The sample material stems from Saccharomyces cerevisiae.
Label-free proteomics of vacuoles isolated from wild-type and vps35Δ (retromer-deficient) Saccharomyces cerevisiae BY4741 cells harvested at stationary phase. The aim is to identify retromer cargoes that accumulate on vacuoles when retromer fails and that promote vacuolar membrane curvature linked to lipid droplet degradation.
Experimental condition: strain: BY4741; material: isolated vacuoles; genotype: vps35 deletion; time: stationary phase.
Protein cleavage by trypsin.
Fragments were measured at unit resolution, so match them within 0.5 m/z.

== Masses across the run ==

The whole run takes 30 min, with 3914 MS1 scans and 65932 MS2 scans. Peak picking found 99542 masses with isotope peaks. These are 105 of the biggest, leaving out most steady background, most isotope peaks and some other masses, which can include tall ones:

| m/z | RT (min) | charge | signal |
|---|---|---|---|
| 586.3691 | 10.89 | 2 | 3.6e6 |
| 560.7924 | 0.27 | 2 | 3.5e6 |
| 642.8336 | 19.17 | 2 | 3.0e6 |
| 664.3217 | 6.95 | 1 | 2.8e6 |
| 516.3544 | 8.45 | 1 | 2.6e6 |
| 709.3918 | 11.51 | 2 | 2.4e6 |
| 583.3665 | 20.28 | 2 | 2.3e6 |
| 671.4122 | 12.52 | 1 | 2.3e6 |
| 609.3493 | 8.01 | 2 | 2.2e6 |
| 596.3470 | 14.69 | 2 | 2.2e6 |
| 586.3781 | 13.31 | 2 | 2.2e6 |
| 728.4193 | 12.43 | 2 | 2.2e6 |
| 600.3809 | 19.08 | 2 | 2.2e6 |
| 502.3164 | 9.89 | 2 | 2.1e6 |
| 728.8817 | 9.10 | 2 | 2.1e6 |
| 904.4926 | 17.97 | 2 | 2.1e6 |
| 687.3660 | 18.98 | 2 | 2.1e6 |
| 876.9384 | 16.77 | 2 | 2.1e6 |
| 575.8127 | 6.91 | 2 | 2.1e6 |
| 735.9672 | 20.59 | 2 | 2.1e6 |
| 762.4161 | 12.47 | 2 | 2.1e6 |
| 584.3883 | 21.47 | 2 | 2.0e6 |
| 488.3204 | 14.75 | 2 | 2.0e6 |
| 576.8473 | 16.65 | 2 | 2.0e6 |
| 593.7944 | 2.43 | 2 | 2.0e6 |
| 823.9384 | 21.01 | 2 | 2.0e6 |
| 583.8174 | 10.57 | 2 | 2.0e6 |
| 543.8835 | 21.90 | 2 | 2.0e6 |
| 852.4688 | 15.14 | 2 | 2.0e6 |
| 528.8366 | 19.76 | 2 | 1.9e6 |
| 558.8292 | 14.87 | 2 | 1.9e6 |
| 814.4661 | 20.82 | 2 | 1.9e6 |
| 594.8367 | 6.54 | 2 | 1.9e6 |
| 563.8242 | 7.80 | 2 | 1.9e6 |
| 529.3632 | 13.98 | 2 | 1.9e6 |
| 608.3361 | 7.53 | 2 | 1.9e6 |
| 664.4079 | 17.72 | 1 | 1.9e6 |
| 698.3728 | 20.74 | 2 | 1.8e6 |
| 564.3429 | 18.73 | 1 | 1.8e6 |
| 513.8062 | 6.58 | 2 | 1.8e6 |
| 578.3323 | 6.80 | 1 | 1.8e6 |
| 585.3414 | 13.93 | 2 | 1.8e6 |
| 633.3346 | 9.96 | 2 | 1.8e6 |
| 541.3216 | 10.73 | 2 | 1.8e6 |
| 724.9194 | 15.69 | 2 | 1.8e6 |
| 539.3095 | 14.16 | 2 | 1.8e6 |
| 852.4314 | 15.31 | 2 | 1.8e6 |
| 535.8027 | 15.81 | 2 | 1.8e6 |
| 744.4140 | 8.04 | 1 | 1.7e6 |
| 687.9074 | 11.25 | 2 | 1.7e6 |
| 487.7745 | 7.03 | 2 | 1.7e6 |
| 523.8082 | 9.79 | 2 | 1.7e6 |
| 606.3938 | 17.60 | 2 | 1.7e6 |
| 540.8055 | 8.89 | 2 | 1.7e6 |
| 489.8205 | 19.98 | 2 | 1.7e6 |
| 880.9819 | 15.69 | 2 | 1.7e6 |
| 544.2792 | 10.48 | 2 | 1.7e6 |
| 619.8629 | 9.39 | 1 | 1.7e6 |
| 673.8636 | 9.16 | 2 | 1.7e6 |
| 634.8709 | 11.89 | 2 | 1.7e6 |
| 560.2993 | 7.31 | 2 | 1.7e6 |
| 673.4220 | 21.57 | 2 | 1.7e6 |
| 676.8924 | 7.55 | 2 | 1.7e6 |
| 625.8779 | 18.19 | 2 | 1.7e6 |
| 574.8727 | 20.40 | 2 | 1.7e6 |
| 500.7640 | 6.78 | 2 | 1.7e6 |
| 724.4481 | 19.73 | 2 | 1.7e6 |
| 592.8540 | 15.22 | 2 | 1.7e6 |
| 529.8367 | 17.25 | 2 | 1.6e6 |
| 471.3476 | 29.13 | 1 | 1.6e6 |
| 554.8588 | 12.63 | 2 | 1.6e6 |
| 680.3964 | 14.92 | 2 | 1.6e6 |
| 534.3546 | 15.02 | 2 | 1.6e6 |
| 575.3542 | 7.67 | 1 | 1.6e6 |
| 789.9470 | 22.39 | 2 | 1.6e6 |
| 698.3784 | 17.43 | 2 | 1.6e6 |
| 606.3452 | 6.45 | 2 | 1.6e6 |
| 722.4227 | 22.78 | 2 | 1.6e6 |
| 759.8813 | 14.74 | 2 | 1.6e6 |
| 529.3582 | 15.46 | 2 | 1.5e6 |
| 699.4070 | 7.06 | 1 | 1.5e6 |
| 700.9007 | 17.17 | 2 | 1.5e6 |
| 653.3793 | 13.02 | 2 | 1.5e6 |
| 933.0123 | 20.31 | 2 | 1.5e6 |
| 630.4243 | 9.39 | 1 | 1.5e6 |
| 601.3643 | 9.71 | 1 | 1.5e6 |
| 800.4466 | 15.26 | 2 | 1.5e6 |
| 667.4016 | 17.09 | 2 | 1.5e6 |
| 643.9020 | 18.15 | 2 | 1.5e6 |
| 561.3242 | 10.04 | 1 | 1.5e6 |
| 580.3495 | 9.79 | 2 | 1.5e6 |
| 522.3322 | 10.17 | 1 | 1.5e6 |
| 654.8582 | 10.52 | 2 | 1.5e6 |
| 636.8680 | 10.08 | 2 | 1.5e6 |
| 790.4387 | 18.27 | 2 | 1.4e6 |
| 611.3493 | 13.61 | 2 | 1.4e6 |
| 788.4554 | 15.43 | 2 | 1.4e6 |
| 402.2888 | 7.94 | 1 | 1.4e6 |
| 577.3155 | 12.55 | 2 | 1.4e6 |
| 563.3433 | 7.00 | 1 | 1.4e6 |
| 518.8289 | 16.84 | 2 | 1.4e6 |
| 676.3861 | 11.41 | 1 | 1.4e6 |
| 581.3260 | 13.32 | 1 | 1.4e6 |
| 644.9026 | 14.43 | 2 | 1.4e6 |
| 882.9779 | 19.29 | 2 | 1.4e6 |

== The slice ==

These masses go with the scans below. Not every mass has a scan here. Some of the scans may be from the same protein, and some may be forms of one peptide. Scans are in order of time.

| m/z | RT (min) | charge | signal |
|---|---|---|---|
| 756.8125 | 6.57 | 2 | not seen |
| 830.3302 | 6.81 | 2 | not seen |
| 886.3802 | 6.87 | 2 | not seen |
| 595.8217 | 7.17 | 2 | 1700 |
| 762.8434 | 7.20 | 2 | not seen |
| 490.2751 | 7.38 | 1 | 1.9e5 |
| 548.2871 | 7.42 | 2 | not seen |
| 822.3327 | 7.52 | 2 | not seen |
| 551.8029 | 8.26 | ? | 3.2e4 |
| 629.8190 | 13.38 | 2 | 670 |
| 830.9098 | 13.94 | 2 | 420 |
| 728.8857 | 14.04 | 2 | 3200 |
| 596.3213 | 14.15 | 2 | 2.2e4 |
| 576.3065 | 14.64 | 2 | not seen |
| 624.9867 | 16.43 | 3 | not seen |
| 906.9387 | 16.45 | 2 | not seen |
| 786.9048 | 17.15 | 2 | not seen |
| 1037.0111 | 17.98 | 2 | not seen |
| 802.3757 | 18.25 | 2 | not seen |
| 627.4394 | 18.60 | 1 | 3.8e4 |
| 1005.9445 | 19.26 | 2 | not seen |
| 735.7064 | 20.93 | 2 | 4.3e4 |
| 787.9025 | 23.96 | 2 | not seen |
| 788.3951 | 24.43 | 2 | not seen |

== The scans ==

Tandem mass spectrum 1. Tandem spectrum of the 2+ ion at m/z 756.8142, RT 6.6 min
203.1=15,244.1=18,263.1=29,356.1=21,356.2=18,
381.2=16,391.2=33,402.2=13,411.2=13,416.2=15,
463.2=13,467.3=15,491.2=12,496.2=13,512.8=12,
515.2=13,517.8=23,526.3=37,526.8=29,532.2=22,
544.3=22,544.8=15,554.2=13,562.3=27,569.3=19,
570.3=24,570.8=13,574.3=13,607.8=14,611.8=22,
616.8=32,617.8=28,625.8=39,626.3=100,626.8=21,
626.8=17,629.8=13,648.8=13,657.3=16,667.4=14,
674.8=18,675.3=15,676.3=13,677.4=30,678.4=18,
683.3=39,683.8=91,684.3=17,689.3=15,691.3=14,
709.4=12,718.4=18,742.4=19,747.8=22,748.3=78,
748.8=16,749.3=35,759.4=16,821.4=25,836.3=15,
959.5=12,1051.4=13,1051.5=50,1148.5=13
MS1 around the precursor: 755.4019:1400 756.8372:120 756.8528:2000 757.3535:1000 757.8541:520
Ion assignments:
263.1 y2
391.2 y3
526.3 b10(2+)
532.2 b5-17
625.8 b12(2+)
677.4 b6
683.3 b13(2+)
747.8 precursor-18(2+)
821.4 b8
836.3 y8
1051.4 y10 or b10
1148.5 y11
Peptide: LNHPSQGSDDAQDE
Certainty: high, 95%

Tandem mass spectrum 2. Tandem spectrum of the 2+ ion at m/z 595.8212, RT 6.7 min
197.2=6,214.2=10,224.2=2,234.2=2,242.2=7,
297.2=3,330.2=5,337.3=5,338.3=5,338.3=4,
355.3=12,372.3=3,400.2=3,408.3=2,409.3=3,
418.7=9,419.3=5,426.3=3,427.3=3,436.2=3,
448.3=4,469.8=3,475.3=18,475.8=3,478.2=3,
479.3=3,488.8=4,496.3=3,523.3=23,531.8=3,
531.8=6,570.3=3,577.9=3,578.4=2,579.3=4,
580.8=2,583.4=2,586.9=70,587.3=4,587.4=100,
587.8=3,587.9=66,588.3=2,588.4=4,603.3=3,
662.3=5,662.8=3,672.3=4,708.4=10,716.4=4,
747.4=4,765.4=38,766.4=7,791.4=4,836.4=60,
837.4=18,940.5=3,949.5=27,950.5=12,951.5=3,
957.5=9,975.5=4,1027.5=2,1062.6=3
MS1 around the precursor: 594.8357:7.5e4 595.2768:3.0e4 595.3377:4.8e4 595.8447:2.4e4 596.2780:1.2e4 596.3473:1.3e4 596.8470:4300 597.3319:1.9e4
Ion assignments:
214.2 a2
224.2 b2-18
234.2 y2
242.2 b2
337.3 b3-18
355.3 b3
408.3 b4-18
409.3 b4-17
418.7 y8(2+)
426.3 b4
436.2 y4
475.3 y9(2+)
523.3 y5
531.8 y10(2+)
586.9 precursor-18(2+)
708.4 y6
747.4 y7-18
765.4 y7
766.4 y7 M+1
836.4 y8
837.4 y8 M+1
940.5 b9-17
949.5 y9
950.5 y9 M+1
957.5 b9
1027.5 b10-17
1062.6 y10
Peptide: QLIAGK[+57.0215]SSDSK
Certainty: moderate, 75%

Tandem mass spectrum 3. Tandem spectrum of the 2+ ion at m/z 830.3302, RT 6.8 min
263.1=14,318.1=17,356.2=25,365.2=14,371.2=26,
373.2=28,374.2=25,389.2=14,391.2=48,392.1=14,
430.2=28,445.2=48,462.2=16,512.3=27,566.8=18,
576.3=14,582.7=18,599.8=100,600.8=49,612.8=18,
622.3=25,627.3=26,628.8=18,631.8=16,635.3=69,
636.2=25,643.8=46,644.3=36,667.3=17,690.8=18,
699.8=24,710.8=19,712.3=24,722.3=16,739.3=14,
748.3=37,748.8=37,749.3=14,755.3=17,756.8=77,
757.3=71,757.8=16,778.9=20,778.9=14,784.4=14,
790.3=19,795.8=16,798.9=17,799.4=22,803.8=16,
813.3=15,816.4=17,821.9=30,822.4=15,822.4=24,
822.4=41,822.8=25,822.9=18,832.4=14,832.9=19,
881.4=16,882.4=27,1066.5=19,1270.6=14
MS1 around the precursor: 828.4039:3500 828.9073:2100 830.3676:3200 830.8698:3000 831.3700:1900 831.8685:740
Relative to scan 1, this peptide measures about 147.03 Da heavier. The peaks in common include scan 1's y2 and y3. Shifted by that mass, divided by the ion's charge: that scan's b10(2+) to 599.8 (b11(2+) here).
Ion assignments:
263.1 y2
373.2 y3-18
391.2 y3
392.1 y3 M+1
445.2 y4-17
462.2 y4
512.3 b4
599.8 b11(2+)
635.3 b12(2+)
756.8 y14(2+) or b14(2+)
881.4 b8
1066.5 b10-17
Peptide: M[+15.9949]LNHPSQGSDDAQDE
Certainty: very high, 98%

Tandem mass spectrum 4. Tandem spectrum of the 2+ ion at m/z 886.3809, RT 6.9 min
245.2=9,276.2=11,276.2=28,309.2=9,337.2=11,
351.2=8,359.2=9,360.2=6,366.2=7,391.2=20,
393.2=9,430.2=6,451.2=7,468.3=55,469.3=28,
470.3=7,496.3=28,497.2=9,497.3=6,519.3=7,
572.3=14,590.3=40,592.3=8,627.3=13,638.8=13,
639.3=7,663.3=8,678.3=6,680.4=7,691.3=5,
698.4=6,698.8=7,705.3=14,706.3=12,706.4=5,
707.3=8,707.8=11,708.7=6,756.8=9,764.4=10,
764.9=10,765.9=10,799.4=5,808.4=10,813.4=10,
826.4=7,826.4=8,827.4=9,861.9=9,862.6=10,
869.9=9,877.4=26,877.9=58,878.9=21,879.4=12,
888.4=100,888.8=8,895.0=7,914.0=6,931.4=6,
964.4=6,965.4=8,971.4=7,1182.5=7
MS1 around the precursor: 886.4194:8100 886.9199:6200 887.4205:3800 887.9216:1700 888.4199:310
Ion assignments:
245.2 b2
276.2 y2
359.2 b3
391.2 y3
468.3 a4
496.3 b4
497.2 b4 M+1
519.3 y4
572.3 y5-18
590.3 y5
627.3 b12(2+)
638.8 y12(2+)
663.3 b6-17
680.4 b6
705.3 y6
764.4 y14(2+)
808.4 b7
813.4 b15(2+)
877.4 precursor-18(2+)
964.4 y9
1182.5 b11
Peptide: MLNHPSQGSDDAQDEK
Certainty: very high, 99%

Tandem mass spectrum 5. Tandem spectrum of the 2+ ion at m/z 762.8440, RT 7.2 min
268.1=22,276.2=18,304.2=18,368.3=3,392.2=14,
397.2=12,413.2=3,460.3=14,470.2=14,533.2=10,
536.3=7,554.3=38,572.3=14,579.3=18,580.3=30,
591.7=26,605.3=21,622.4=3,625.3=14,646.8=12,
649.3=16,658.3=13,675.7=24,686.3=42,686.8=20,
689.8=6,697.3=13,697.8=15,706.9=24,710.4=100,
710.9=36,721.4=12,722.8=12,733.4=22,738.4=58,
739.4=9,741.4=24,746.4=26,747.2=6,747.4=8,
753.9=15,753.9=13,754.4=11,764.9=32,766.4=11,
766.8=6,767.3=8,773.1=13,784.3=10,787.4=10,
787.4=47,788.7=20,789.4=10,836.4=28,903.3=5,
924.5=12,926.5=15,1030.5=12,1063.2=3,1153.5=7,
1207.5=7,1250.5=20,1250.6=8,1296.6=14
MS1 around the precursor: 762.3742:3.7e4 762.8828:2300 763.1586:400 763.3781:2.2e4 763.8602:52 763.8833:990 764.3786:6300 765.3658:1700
Ion assignments:
276.2 y2
304.2 b3
460.3 b4
536.3 y4-18
554.3 y4
625.3 b11(2+)
658.3 b6
689.8 b12(2+)
710.4 y12-18(2+)
721.4 y6-17
738.4 y6
739.4 y6 M+1
753.9 precursor-18(2+)
787.4 b7
Peptide: SESRPTEPSYDEK
Certainty: very high, 99%

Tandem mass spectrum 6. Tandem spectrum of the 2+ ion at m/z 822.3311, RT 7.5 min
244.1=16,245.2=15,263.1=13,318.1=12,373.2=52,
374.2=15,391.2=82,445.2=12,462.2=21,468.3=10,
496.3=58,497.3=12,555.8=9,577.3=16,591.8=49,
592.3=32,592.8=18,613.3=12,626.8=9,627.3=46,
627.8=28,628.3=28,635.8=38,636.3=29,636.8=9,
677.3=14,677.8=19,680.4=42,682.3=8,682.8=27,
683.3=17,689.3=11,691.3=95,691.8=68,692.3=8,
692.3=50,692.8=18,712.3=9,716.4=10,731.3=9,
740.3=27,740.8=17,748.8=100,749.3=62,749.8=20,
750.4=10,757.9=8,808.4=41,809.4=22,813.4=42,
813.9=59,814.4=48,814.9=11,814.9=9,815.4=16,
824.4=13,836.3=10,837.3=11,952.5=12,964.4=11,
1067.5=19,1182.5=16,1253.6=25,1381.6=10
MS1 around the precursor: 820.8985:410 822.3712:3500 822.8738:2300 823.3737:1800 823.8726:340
Against scan 3, the neutral mass is about 16.00 Da lighter. Recurring here: scan 3's y2, y3 and y4. Moved by the same mass, divided by the ion's charge: that scan's b4 to 496.3, b11(2+) to 591.8, b12(2+) to 627.3.
Ion assignments:
245.2 b2
263.1 y2
373.2 y3-18
391.2 y3
445.2 y4-17
462.2 y4
468.3 a4
496.3 b4
497.3 b4 M+1
577.3 y5
591.8 b11(2+)
627.3 b12(2+)
680.4 b6
691.3 b13(2+) or y13-18(2+)
692.3 y6
748.8 b14(2+)
808.4 b7
809.4 b7 M+1
813.4 precursor-18(2+)
836.3 y8
952.5 b9
964.4 y9
1067.5 b10
1182.5 b11
1253.6 b12
1381.6 b13
Peptide: MLNHPSQGSDDAQDE
Certainty: very high, 99%

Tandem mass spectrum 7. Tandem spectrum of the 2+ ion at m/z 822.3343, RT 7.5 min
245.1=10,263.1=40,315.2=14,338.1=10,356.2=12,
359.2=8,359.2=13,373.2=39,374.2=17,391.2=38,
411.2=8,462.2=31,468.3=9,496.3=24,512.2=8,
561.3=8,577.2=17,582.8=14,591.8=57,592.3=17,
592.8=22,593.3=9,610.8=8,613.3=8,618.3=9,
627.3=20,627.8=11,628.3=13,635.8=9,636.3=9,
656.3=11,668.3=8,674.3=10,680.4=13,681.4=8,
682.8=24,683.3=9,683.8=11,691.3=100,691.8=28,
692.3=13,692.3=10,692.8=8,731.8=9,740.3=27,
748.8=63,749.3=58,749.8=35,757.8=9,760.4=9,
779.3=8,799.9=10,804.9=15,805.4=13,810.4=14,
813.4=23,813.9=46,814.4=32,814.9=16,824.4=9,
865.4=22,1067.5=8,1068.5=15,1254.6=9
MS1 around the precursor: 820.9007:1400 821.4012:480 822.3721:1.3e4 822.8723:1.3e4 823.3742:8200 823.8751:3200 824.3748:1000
Same precursor as scan 6 and at about the same time. Recurring here: scan 6's b11(2+), b12(2+), b14(2+), y2, y3, y4, y5 and y6.
Ion assignments:
245.1 b2
263.1 y2
359.2 b3
373.2 y3-18
391.2 y3
462.2 y4
468.3 a4
496.3 b4
577.2 y5
591.8 b11(2+)
593.3 b5
627.3 b12(2+)
680.4 b6
691.3 b13(2+) or y13-18(2+)
692.3 y6
748.8 b14(2+)
779.3 y7
813.4 precursor-18(2+)
865.4 b8
1067.5 b10
Peptide: MLNHPSQGSDDAQDE
Certainty: very high, 99%

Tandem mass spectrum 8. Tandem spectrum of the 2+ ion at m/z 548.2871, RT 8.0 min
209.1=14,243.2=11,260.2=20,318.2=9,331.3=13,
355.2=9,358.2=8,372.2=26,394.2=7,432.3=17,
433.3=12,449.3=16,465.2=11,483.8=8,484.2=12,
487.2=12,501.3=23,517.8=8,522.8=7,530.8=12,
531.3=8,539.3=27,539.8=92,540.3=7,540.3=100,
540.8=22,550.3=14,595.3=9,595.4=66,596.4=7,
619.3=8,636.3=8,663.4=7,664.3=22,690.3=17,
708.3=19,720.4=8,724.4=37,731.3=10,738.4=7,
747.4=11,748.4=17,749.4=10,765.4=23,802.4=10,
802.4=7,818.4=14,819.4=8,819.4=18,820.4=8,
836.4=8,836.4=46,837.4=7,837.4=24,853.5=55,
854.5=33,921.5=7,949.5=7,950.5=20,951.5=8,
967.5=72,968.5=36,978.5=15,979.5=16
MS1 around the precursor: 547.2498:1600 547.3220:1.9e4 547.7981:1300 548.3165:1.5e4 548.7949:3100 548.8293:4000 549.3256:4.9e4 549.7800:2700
Ion assignments:
243.2 b2
260.2 y2
331.3 y3
355.2 b3-17
372.2 b3
432.3 y4
484.2 b4-17 or y8(2+)
501.3 b4
539.3 precursor-18(2+)
595.4 y5
596.4 y5 M+1
636.3 a5
664.3 b5
724.4 y6
747.4 b6-18
748.4 b6-17
749.4 b6-17 M+1
765.4 b6
818.4 b7-18
819.4 b7-17
820.4 b7-17 M+1
836.4 b7
837.4 b7 M+1
853.5 y7
854.5 y7 M+1
921.5 a8
950.5 y8-17
951.5 y8-17 M+1
967.5 y8
968.5 y8 M+1
Peptide: KNEEYTALK
Certainty: very high, 99%

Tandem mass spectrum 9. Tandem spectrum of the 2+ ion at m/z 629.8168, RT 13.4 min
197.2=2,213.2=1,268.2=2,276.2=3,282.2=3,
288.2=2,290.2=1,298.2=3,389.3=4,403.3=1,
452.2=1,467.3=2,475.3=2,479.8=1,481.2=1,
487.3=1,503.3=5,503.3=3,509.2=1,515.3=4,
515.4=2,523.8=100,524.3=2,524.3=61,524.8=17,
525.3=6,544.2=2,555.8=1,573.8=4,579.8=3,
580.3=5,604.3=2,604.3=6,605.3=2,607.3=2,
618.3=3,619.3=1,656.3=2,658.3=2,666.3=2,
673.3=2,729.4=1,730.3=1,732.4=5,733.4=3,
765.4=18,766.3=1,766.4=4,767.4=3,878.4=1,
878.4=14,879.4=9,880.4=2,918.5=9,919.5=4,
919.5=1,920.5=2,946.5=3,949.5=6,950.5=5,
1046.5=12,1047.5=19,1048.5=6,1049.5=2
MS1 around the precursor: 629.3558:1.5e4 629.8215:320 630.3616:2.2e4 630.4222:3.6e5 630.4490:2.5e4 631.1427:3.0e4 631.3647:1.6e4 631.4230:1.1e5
Ion assignments: -
Peptide: no confident match

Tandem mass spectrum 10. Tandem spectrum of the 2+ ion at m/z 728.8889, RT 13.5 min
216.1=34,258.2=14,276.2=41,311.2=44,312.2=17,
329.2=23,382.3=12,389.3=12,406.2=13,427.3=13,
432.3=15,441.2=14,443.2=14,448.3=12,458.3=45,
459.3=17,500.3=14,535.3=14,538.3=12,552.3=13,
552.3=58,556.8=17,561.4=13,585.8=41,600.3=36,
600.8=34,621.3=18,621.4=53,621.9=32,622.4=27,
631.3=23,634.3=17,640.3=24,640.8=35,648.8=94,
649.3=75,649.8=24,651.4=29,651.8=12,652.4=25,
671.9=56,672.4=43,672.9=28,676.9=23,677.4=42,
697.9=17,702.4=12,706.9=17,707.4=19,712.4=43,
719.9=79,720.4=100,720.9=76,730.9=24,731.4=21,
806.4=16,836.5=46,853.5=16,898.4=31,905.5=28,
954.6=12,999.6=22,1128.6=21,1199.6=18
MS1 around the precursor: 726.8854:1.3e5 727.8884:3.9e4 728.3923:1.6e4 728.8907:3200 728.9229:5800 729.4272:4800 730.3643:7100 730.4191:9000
Ion assignments:
216.1 b2
258.2 y2-18
276.2 y2
311.2 b3-18
329.2 b3
389.3 y3
441.2 b4-17
458.3 b4
459.3 b4 M+1
500.3 y7(2+)
535.3 y4-17
552.3 y4
621.3 b5
651.4 y5
671.9 y10(2+)
719.9 precursor-18(2+)
806.4 b6
836.5 y6
905.5 b7
999.6 y7
1128.6 y8
Peptide: NTLEYK[+57.0215]VYIEK
Certainty: high, 90%

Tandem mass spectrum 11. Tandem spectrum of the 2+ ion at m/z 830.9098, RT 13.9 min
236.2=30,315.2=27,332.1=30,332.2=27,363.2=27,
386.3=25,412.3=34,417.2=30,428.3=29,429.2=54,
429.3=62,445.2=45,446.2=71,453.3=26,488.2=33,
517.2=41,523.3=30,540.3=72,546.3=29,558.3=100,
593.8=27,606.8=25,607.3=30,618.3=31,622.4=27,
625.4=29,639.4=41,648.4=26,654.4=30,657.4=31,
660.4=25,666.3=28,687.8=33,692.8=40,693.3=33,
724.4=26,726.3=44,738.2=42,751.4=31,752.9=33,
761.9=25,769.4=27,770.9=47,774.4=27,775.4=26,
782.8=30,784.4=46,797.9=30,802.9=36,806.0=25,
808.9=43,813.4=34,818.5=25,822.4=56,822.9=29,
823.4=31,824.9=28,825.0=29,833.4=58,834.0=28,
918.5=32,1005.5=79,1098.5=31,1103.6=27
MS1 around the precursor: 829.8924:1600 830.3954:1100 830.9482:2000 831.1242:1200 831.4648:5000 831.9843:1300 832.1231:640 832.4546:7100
Ion assignments:
332.1 b3
445.2 b4
540.3 b5-18
558.3 b5
639.4 b6-18
657.4 b6
1103.6 y10
Peptide: ESDIIVSNDNLTANR
Certainty: high, 90%

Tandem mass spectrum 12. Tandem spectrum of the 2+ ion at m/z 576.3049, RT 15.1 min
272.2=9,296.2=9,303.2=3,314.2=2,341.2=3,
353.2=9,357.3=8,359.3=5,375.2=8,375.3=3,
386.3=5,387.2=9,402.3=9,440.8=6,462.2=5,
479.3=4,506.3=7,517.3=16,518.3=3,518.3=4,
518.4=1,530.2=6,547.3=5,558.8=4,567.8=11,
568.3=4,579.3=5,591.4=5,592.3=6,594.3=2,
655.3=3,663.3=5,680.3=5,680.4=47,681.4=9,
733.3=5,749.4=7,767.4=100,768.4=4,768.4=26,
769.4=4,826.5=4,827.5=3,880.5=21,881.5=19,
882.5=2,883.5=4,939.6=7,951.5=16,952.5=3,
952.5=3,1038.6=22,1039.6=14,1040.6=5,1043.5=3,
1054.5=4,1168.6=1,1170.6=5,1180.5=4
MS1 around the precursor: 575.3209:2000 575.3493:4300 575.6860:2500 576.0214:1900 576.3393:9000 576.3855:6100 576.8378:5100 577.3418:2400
Ion assignments:
272.2 b3
357.3 a4
375.2 y6-18(2+)
402.3 y3
440.8 y7(2+)
517.3 y4
518.3 y4 M+1
663.3 y5-17
680.4 y5
681.4 y5 M+1
749.4 y6-18
767.4 y6
768.4 y6 M+1
880.5 y7
951.5 y8
952.5 y8 M+1
1038.6 y9
1039.6 y9 M+1
Peptide: LSALSYDNLR
Certainty: very high, 99%

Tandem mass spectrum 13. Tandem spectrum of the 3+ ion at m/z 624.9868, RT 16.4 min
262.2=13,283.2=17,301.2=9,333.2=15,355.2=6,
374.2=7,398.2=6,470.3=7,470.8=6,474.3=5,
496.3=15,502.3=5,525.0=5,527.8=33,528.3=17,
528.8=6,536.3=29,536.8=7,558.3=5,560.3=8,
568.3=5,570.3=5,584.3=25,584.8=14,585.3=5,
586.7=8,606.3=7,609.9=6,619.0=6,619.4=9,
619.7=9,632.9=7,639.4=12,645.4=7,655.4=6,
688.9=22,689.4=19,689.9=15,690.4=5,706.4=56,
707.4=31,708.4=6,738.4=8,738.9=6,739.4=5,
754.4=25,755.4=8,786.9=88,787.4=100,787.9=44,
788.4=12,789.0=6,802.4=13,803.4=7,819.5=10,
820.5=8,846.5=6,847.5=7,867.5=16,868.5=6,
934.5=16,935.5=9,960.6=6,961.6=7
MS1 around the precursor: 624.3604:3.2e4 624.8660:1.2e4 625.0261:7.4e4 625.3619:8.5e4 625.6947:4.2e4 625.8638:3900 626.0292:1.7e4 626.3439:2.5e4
Ion assignments:
262.2 y2
283.2 b3-18
301.2 b3
333.2 y3
398.2 b4
470.3 b9(2+)
496.3 y4
527.8 b10(2+)
536.3 y9(2+)
584.3 b6 or b11(2+)
586.7 y16(3+)
609.9 y10(2+)
619.4 precursor-18(3+)
632.9 b12(2+)
645.4 y11(2+)
655.4 b7
688.9 y12(2+)
706.4 y6
707.4 y6 M+1
738.4 y13(2+)
786.9 y14(2+)
802.4 b8
803.4 b8 M+1
819.5 y7
934.5 y8
935.5 y8 M+1
Peptide: DGKPVSAFHDIPLYADK
Certainty: very high, 99%

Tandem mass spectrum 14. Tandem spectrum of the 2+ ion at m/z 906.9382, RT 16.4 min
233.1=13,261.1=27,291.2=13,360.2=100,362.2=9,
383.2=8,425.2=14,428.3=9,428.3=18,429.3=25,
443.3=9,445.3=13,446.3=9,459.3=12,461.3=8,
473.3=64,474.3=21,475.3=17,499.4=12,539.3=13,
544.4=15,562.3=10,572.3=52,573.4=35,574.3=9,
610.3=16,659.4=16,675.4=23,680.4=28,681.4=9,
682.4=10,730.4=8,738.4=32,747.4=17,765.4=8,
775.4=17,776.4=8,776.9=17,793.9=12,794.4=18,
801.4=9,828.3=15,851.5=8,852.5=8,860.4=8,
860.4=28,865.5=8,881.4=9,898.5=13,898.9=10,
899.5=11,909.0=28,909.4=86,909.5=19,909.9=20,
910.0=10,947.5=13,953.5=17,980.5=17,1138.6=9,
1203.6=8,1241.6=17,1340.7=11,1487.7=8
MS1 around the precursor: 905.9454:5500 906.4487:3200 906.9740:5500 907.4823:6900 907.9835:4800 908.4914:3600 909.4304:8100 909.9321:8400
Ion assignments:
233.1 a2
261.1 b2
360.2 b3
425.2 y3
445.3 a4
473.3 b4
474.3 b4 M+1
539.3 y4
544.4 a5
572.3 b5
610.3 y5
659.4 b6
738.4 y6
776.9 y14(2+)
851.5 y7
980.5 y8
1203.6 b11
1241.6 y11
1340.7 y12
Peptide: MEVLVSSSEIQANYDK
Certainty: very high, 99%

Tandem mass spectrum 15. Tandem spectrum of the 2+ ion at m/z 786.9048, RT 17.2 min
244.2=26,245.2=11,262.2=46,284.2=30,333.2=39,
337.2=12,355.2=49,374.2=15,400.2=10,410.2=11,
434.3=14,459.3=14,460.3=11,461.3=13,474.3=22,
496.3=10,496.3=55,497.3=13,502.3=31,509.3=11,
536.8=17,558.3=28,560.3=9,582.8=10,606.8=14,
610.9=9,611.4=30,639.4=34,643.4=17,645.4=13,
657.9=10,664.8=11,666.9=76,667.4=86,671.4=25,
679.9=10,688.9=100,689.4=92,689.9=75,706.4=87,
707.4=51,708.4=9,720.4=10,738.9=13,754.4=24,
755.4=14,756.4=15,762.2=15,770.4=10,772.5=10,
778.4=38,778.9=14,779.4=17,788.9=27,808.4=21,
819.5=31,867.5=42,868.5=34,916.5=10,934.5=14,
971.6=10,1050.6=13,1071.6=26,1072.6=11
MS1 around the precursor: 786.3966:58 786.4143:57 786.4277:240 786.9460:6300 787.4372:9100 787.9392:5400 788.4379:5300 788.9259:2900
Compared with scan 13, this peptide measures about 300.14 Da lighter. Recurring here: scan 13's y2, y3, y4, y6, y7, y8, y11(2+) and y12(2+). Shifted by that mass: that scan's b7 to 355.2 (b4 here), b8 to 502.3 (b5 here).
Ion assignments:
244.2 y2-18
262.2 y2
284.2 b3
333.2 y3
337.2 b4-18
355.2 b4
410.2 y7(2+)
474.3 a5
496.3 y4
497.3 y4 M+1
502.3 b5
611.4 a6
639.4 b6
645.4 y11(2+)
688.9 y12(2+)
706.4 y6
707.4 y6 M+1
754.4 b7
755.4 b7 M+1
819.5 y7
867.5 b8
916.5 y8-18
934.5 y8
1071.6 y9
1072.6 y9 M+1
Peptide: PVSAFHDIPLYADK
Certainty: very high, 99%

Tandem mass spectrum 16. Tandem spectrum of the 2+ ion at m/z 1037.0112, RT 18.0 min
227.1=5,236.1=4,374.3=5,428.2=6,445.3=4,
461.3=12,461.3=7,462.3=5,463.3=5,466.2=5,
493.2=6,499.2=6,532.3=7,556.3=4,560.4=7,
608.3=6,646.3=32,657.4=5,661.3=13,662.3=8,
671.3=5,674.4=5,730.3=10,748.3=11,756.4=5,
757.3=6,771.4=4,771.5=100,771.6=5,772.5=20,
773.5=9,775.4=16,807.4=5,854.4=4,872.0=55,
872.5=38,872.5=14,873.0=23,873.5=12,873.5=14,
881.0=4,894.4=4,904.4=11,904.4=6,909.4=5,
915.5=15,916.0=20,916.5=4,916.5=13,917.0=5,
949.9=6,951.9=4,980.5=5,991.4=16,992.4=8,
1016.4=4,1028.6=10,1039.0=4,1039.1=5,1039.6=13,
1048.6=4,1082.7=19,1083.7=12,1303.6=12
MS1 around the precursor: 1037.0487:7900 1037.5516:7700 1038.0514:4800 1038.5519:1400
Ion assignments:
227.1 b2-17
374.3 y3
428.2 b4
461.3 y4
499.2 b5
560.4 y5
646.3 b6
657.4 y6-17
674.4 y6
757.3 b7-18
771.5 y7
775.4 b7
854.4 y8-18
872.0 y16(2+)
872.5 y8
904.4 b8
915.5 y17(2+)
991.4 b9
992.4 b9 M+1
1082.7 y10
1083.7 y10 M+1
Peptide: NESPAFEESPLTPNVSNLK
Certainty: very high, 99%

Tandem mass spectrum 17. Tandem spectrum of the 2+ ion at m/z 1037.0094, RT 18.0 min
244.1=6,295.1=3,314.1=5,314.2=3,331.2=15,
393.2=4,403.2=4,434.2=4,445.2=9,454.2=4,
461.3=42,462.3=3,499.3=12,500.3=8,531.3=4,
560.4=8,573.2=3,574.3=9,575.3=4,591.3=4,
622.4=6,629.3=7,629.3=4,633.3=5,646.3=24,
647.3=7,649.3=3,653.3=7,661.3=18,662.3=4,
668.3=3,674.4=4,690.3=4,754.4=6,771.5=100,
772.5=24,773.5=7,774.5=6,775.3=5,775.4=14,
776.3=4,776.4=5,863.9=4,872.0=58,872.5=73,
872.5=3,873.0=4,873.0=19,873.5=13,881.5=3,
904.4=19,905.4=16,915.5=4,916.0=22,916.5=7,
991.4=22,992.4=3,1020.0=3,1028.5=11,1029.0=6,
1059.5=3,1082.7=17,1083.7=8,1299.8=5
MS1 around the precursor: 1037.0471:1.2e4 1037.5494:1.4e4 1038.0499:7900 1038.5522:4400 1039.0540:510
The same precursor as scan 16 and at about the same time. Recurring here: that scan's y4, y5, y6, y7, y8, y10, y16(2+) and y17(2+).
Ion assignments:
244.1 b2
314.1 b3-17
331.2 b3
461.3 y4
462.3 y4 M+1
499.3 b5
560.4 y5
629.3 b6-17
646.3 b6
647.3 b6 M+1
674.4 y6
754.4 y7-17
771.5 y7
772.5 y7 M+1
775.4 b7
776.3 b7 M+1
872.0 y16(2+)
872.5 y8
904.4 b8
915.5 y17(2+)
991.4 b9
992.4 b9 M+1
1082.7 y10
1083.7 y10 M+1
Peptide: NESPAFEESPLTPNVSNLK
Certainty: very high, 99%

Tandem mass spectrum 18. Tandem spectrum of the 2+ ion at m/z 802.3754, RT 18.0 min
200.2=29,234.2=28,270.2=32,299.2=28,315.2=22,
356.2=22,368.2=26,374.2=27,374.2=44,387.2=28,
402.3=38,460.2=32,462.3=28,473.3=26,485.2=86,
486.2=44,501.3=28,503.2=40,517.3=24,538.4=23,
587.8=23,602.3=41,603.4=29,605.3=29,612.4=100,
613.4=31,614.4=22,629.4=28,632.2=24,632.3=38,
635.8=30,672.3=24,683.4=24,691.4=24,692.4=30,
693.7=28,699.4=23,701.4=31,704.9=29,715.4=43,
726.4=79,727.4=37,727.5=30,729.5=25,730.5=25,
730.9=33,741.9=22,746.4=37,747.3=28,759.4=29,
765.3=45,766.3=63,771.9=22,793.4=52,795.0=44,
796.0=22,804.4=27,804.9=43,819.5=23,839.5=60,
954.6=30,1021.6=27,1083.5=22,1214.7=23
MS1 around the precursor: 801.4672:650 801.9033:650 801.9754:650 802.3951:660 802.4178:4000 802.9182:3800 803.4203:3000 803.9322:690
Ion assignments:
315.2 y3
356.2 b3-18
374.2 b3
402.3 y4
485.2 b4-18
503.2 b4
612.4 y6
613.4 y6 M+1
632.3 b5-18
726.4 y7
727.4 y7 M+1
765.3 b6
793.4 precursor-18(2+)
839.5 y8
954.6 y9
Peptide: EEDEFDLNPISAPK
Certainty: very high, 99%

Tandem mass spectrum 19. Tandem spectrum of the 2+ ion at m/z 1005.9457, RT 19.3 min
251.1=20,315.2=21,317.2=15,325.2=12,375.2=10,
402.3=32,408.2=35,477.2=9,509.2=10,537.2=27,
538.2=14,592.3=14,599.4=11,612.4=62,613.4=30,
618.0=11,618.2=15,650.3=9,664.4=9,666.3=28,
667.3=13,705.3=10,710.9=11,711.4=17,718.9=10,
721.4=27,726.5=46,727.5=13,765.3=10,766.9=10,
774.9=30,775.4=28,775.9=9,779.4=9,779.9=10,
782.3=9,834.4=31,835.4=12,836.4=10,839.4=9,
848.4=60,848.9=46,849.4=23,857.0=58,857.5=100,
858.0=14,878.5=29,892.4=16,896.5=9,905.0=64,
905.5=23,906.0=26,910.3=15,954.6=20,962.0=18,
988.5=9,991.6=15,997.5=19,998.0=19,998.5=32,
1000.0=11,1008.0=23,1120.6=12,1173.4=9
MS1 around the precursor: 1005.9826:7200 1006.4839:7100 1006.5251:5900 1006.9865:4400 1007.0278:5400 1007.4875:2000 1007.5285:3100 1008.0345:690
Against scan 18, the neutral mass is about 407.14 Da heavier. The peaks in common include scan 18's y3, y4, y6, y7, y8 and y9. Moved by the same mass: scan 18's b4 to 910.3 (b7 here).
Ion assignments:
251.1 a2
315.2 y3
402.3 y4
408.2 b3
509.2 a4
537.2 b4
612.4 y6
613.4 y6 M+1
666.3 b5
667.3 b5 M+1
726.5 y7
727.5 y7 M+1
839.4 y8
910.3 b7
954.6 y9
Peptide: DYEEEDEFDLNPISAPK
Certainty: very high, 99%

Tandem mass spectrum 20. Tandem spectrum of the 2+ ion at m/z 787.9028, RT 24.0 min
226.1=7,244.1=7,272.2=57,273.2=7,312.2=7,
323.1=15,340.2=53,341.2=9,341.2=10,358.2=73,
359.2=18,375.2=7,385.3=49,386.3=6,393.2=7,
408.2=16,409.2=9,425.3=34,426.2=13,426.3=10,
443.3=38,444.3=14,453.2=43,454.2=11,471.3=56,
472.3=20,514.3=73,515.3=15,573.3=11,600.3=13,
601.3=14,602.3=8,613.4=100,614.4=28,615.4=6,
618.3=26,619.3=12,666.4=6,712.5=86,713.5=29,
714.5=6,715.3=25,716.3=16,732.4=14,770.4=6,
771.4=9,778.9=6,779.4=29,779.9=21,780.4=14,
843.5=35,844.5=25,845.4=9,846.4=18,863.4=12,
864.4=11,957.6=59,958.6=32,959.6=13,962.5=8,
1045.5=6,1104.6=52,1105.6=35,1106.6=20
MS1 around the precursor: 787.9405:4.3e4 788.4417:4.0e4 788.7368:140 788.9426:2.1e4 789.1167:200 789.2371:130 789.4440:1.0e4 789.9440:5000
Ion assignments:
226.1 b2-18
244.1 b2
272.2 y2
340.2 b3-18
358.2 b3
359.2 b3 M+1
385.3 y3
386.3 y3 M+1
443.3 a4
453.2 b4-18
471.3 b4
472.3 b4 M+1
514.3 y4
515.3 y4 M+1
600.3 b5-18
601.3 b5-17
613.4 y5
614.4 y5 M+1
618.3 b5
619.3 b5 M+1
666.4 y11(2+)
712.5 y6
713.5 y6 M+1
715.3 b6-17
732.4 b6
778.9 precursor-18(2+)
843.5 y7
846.4 b7-17
863.4 b7
957.6 y8
958.6 y8 M+1
962.5 b8
1104.6 y9
1105.6 y9 M+1
Peptide: ENNIFNMVVEIPR
Certainty: very high, 99%

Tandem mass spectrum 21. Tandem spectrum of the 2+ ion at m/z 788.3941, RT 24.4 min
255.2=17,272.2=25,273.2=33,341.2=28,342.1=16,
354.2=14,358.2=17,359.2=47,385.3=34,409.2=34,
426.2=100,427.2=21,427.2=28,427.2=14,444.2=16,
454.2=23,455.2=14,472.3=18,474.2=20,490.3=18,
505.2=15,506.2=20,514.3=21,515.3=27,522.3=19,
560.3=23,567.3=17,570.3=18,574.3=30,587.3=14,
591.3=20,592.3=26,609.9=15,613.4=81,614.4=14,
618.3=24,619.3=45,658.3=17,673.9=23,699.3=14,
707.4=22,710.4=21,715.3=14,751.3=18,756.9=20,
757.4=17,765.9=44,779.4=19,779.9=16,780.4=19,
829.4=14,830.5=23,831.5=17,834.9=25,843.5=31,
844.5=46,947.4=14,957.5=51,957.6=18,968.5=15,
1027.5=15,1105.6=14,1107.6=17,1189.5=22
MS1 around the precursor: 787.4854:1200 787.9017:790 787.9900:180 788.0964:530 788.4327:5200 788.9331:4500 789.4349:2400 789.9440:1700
Ion assignments:
255.2 y2-17
272.2 y2
341.2 b3-18
359.2 b3
385.3 y3
444.2 a4
454.2 b4-18
472.3 b4
514.3 y4
591.3 a5
613.4 y5
614.4 y5 M+1
619.3 b5
715.3 b6-18
779.4 precursor-18(2+)
843.5 y7
957.5 y8
Peptide: ENN[+0.9840]IFNMVVEIPR
Certainty: low, 45%
Alternative assignments: EN[+0.9840]NIFNMVVEIPR (low, 45%)

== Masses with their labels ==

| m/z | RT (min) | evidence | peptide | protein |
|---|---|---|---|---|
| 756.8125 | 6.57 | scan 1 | LNHPSQGSDDAQDE | PTR2 |
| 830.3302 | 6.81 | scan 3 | M[+15.9949]LNHPSQGSDDAQDE | PTR2 |
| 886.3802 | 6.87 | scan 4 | MLNHPSQGSDDAQDEK | PTR2 |
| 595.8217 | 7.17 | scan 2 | QLIAGK[+57.0215]SSDSK (uncertain) | IPP1, if the peptide is right |
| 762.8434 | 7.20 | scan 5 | SESRPTEPSYDEK | CHS1 |
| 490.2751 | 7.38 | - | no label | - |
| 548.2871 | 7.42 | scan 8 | KNEEYTALK | PMT6 |
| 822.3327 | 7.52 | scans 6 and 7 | MLNHPSQGSDDAQDE | PTR2 |
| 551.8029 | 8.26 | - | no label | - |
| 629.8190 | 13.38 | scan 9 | no label | - |
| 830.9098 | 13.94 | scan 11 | ESDIIVSNDNLTANR | CHS1 |
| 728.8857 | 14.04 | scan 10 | NTLEYK[+57.0215]VYIEK | IPP1 |
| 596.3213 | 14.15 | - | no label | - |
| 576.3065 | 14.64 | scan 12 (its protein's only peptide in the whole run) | LSALSYDNLR | GIP3 (rests on one peptide) |
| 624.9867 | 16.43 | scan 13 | DGKPVSAFHDIPLYADK | IPP1 |
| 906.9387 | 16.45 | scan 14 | MEVLVSSSEIQANYDK | CHS1 |
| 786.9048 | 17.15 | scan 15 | PVSAFHDIPLYADK | IPP1 |
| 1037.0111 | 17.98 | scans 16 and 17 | NESPAFEESPLTPNVSNLK | ORM2 |
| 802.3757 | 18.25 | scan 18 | EEDEFDLNPISAPK | PTR2 |
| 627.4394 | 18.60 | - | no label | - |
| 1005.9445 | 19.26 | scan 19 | DYEEEDEFDLNPISAPK | PTR2 |
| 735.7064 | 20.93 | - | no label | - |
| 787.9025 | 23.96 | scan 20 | ENNIFNMVVEIPR | IPP1 |
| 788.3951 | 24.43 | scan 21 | ENN[+0.9840]IFNMVVEIPR (site uncertain) | IPP1 |

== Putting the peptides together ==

- Scans 1, 3, 4, 6, 7, 18 and 19: 5 peptides of Peptide transporter PTR2 (PTR2, P32901). These scans cover residues 1-16 and 566-582 of its 601 residues.
- Scans 5, 11 and 14: 3 peptides of Chitin synthase 1 (CHS1, P08004). These scans cover residues 352-366, 992-1007 and 1019-1031 of its 1131 residues.
- Scans 10, 13, 15, 20 and 21: 4 peptides of Inorganic pyrophosphatase (IPP1, P00817). These scans cover residues 12-52 of its 287 residues. Scan 2 may belong here too.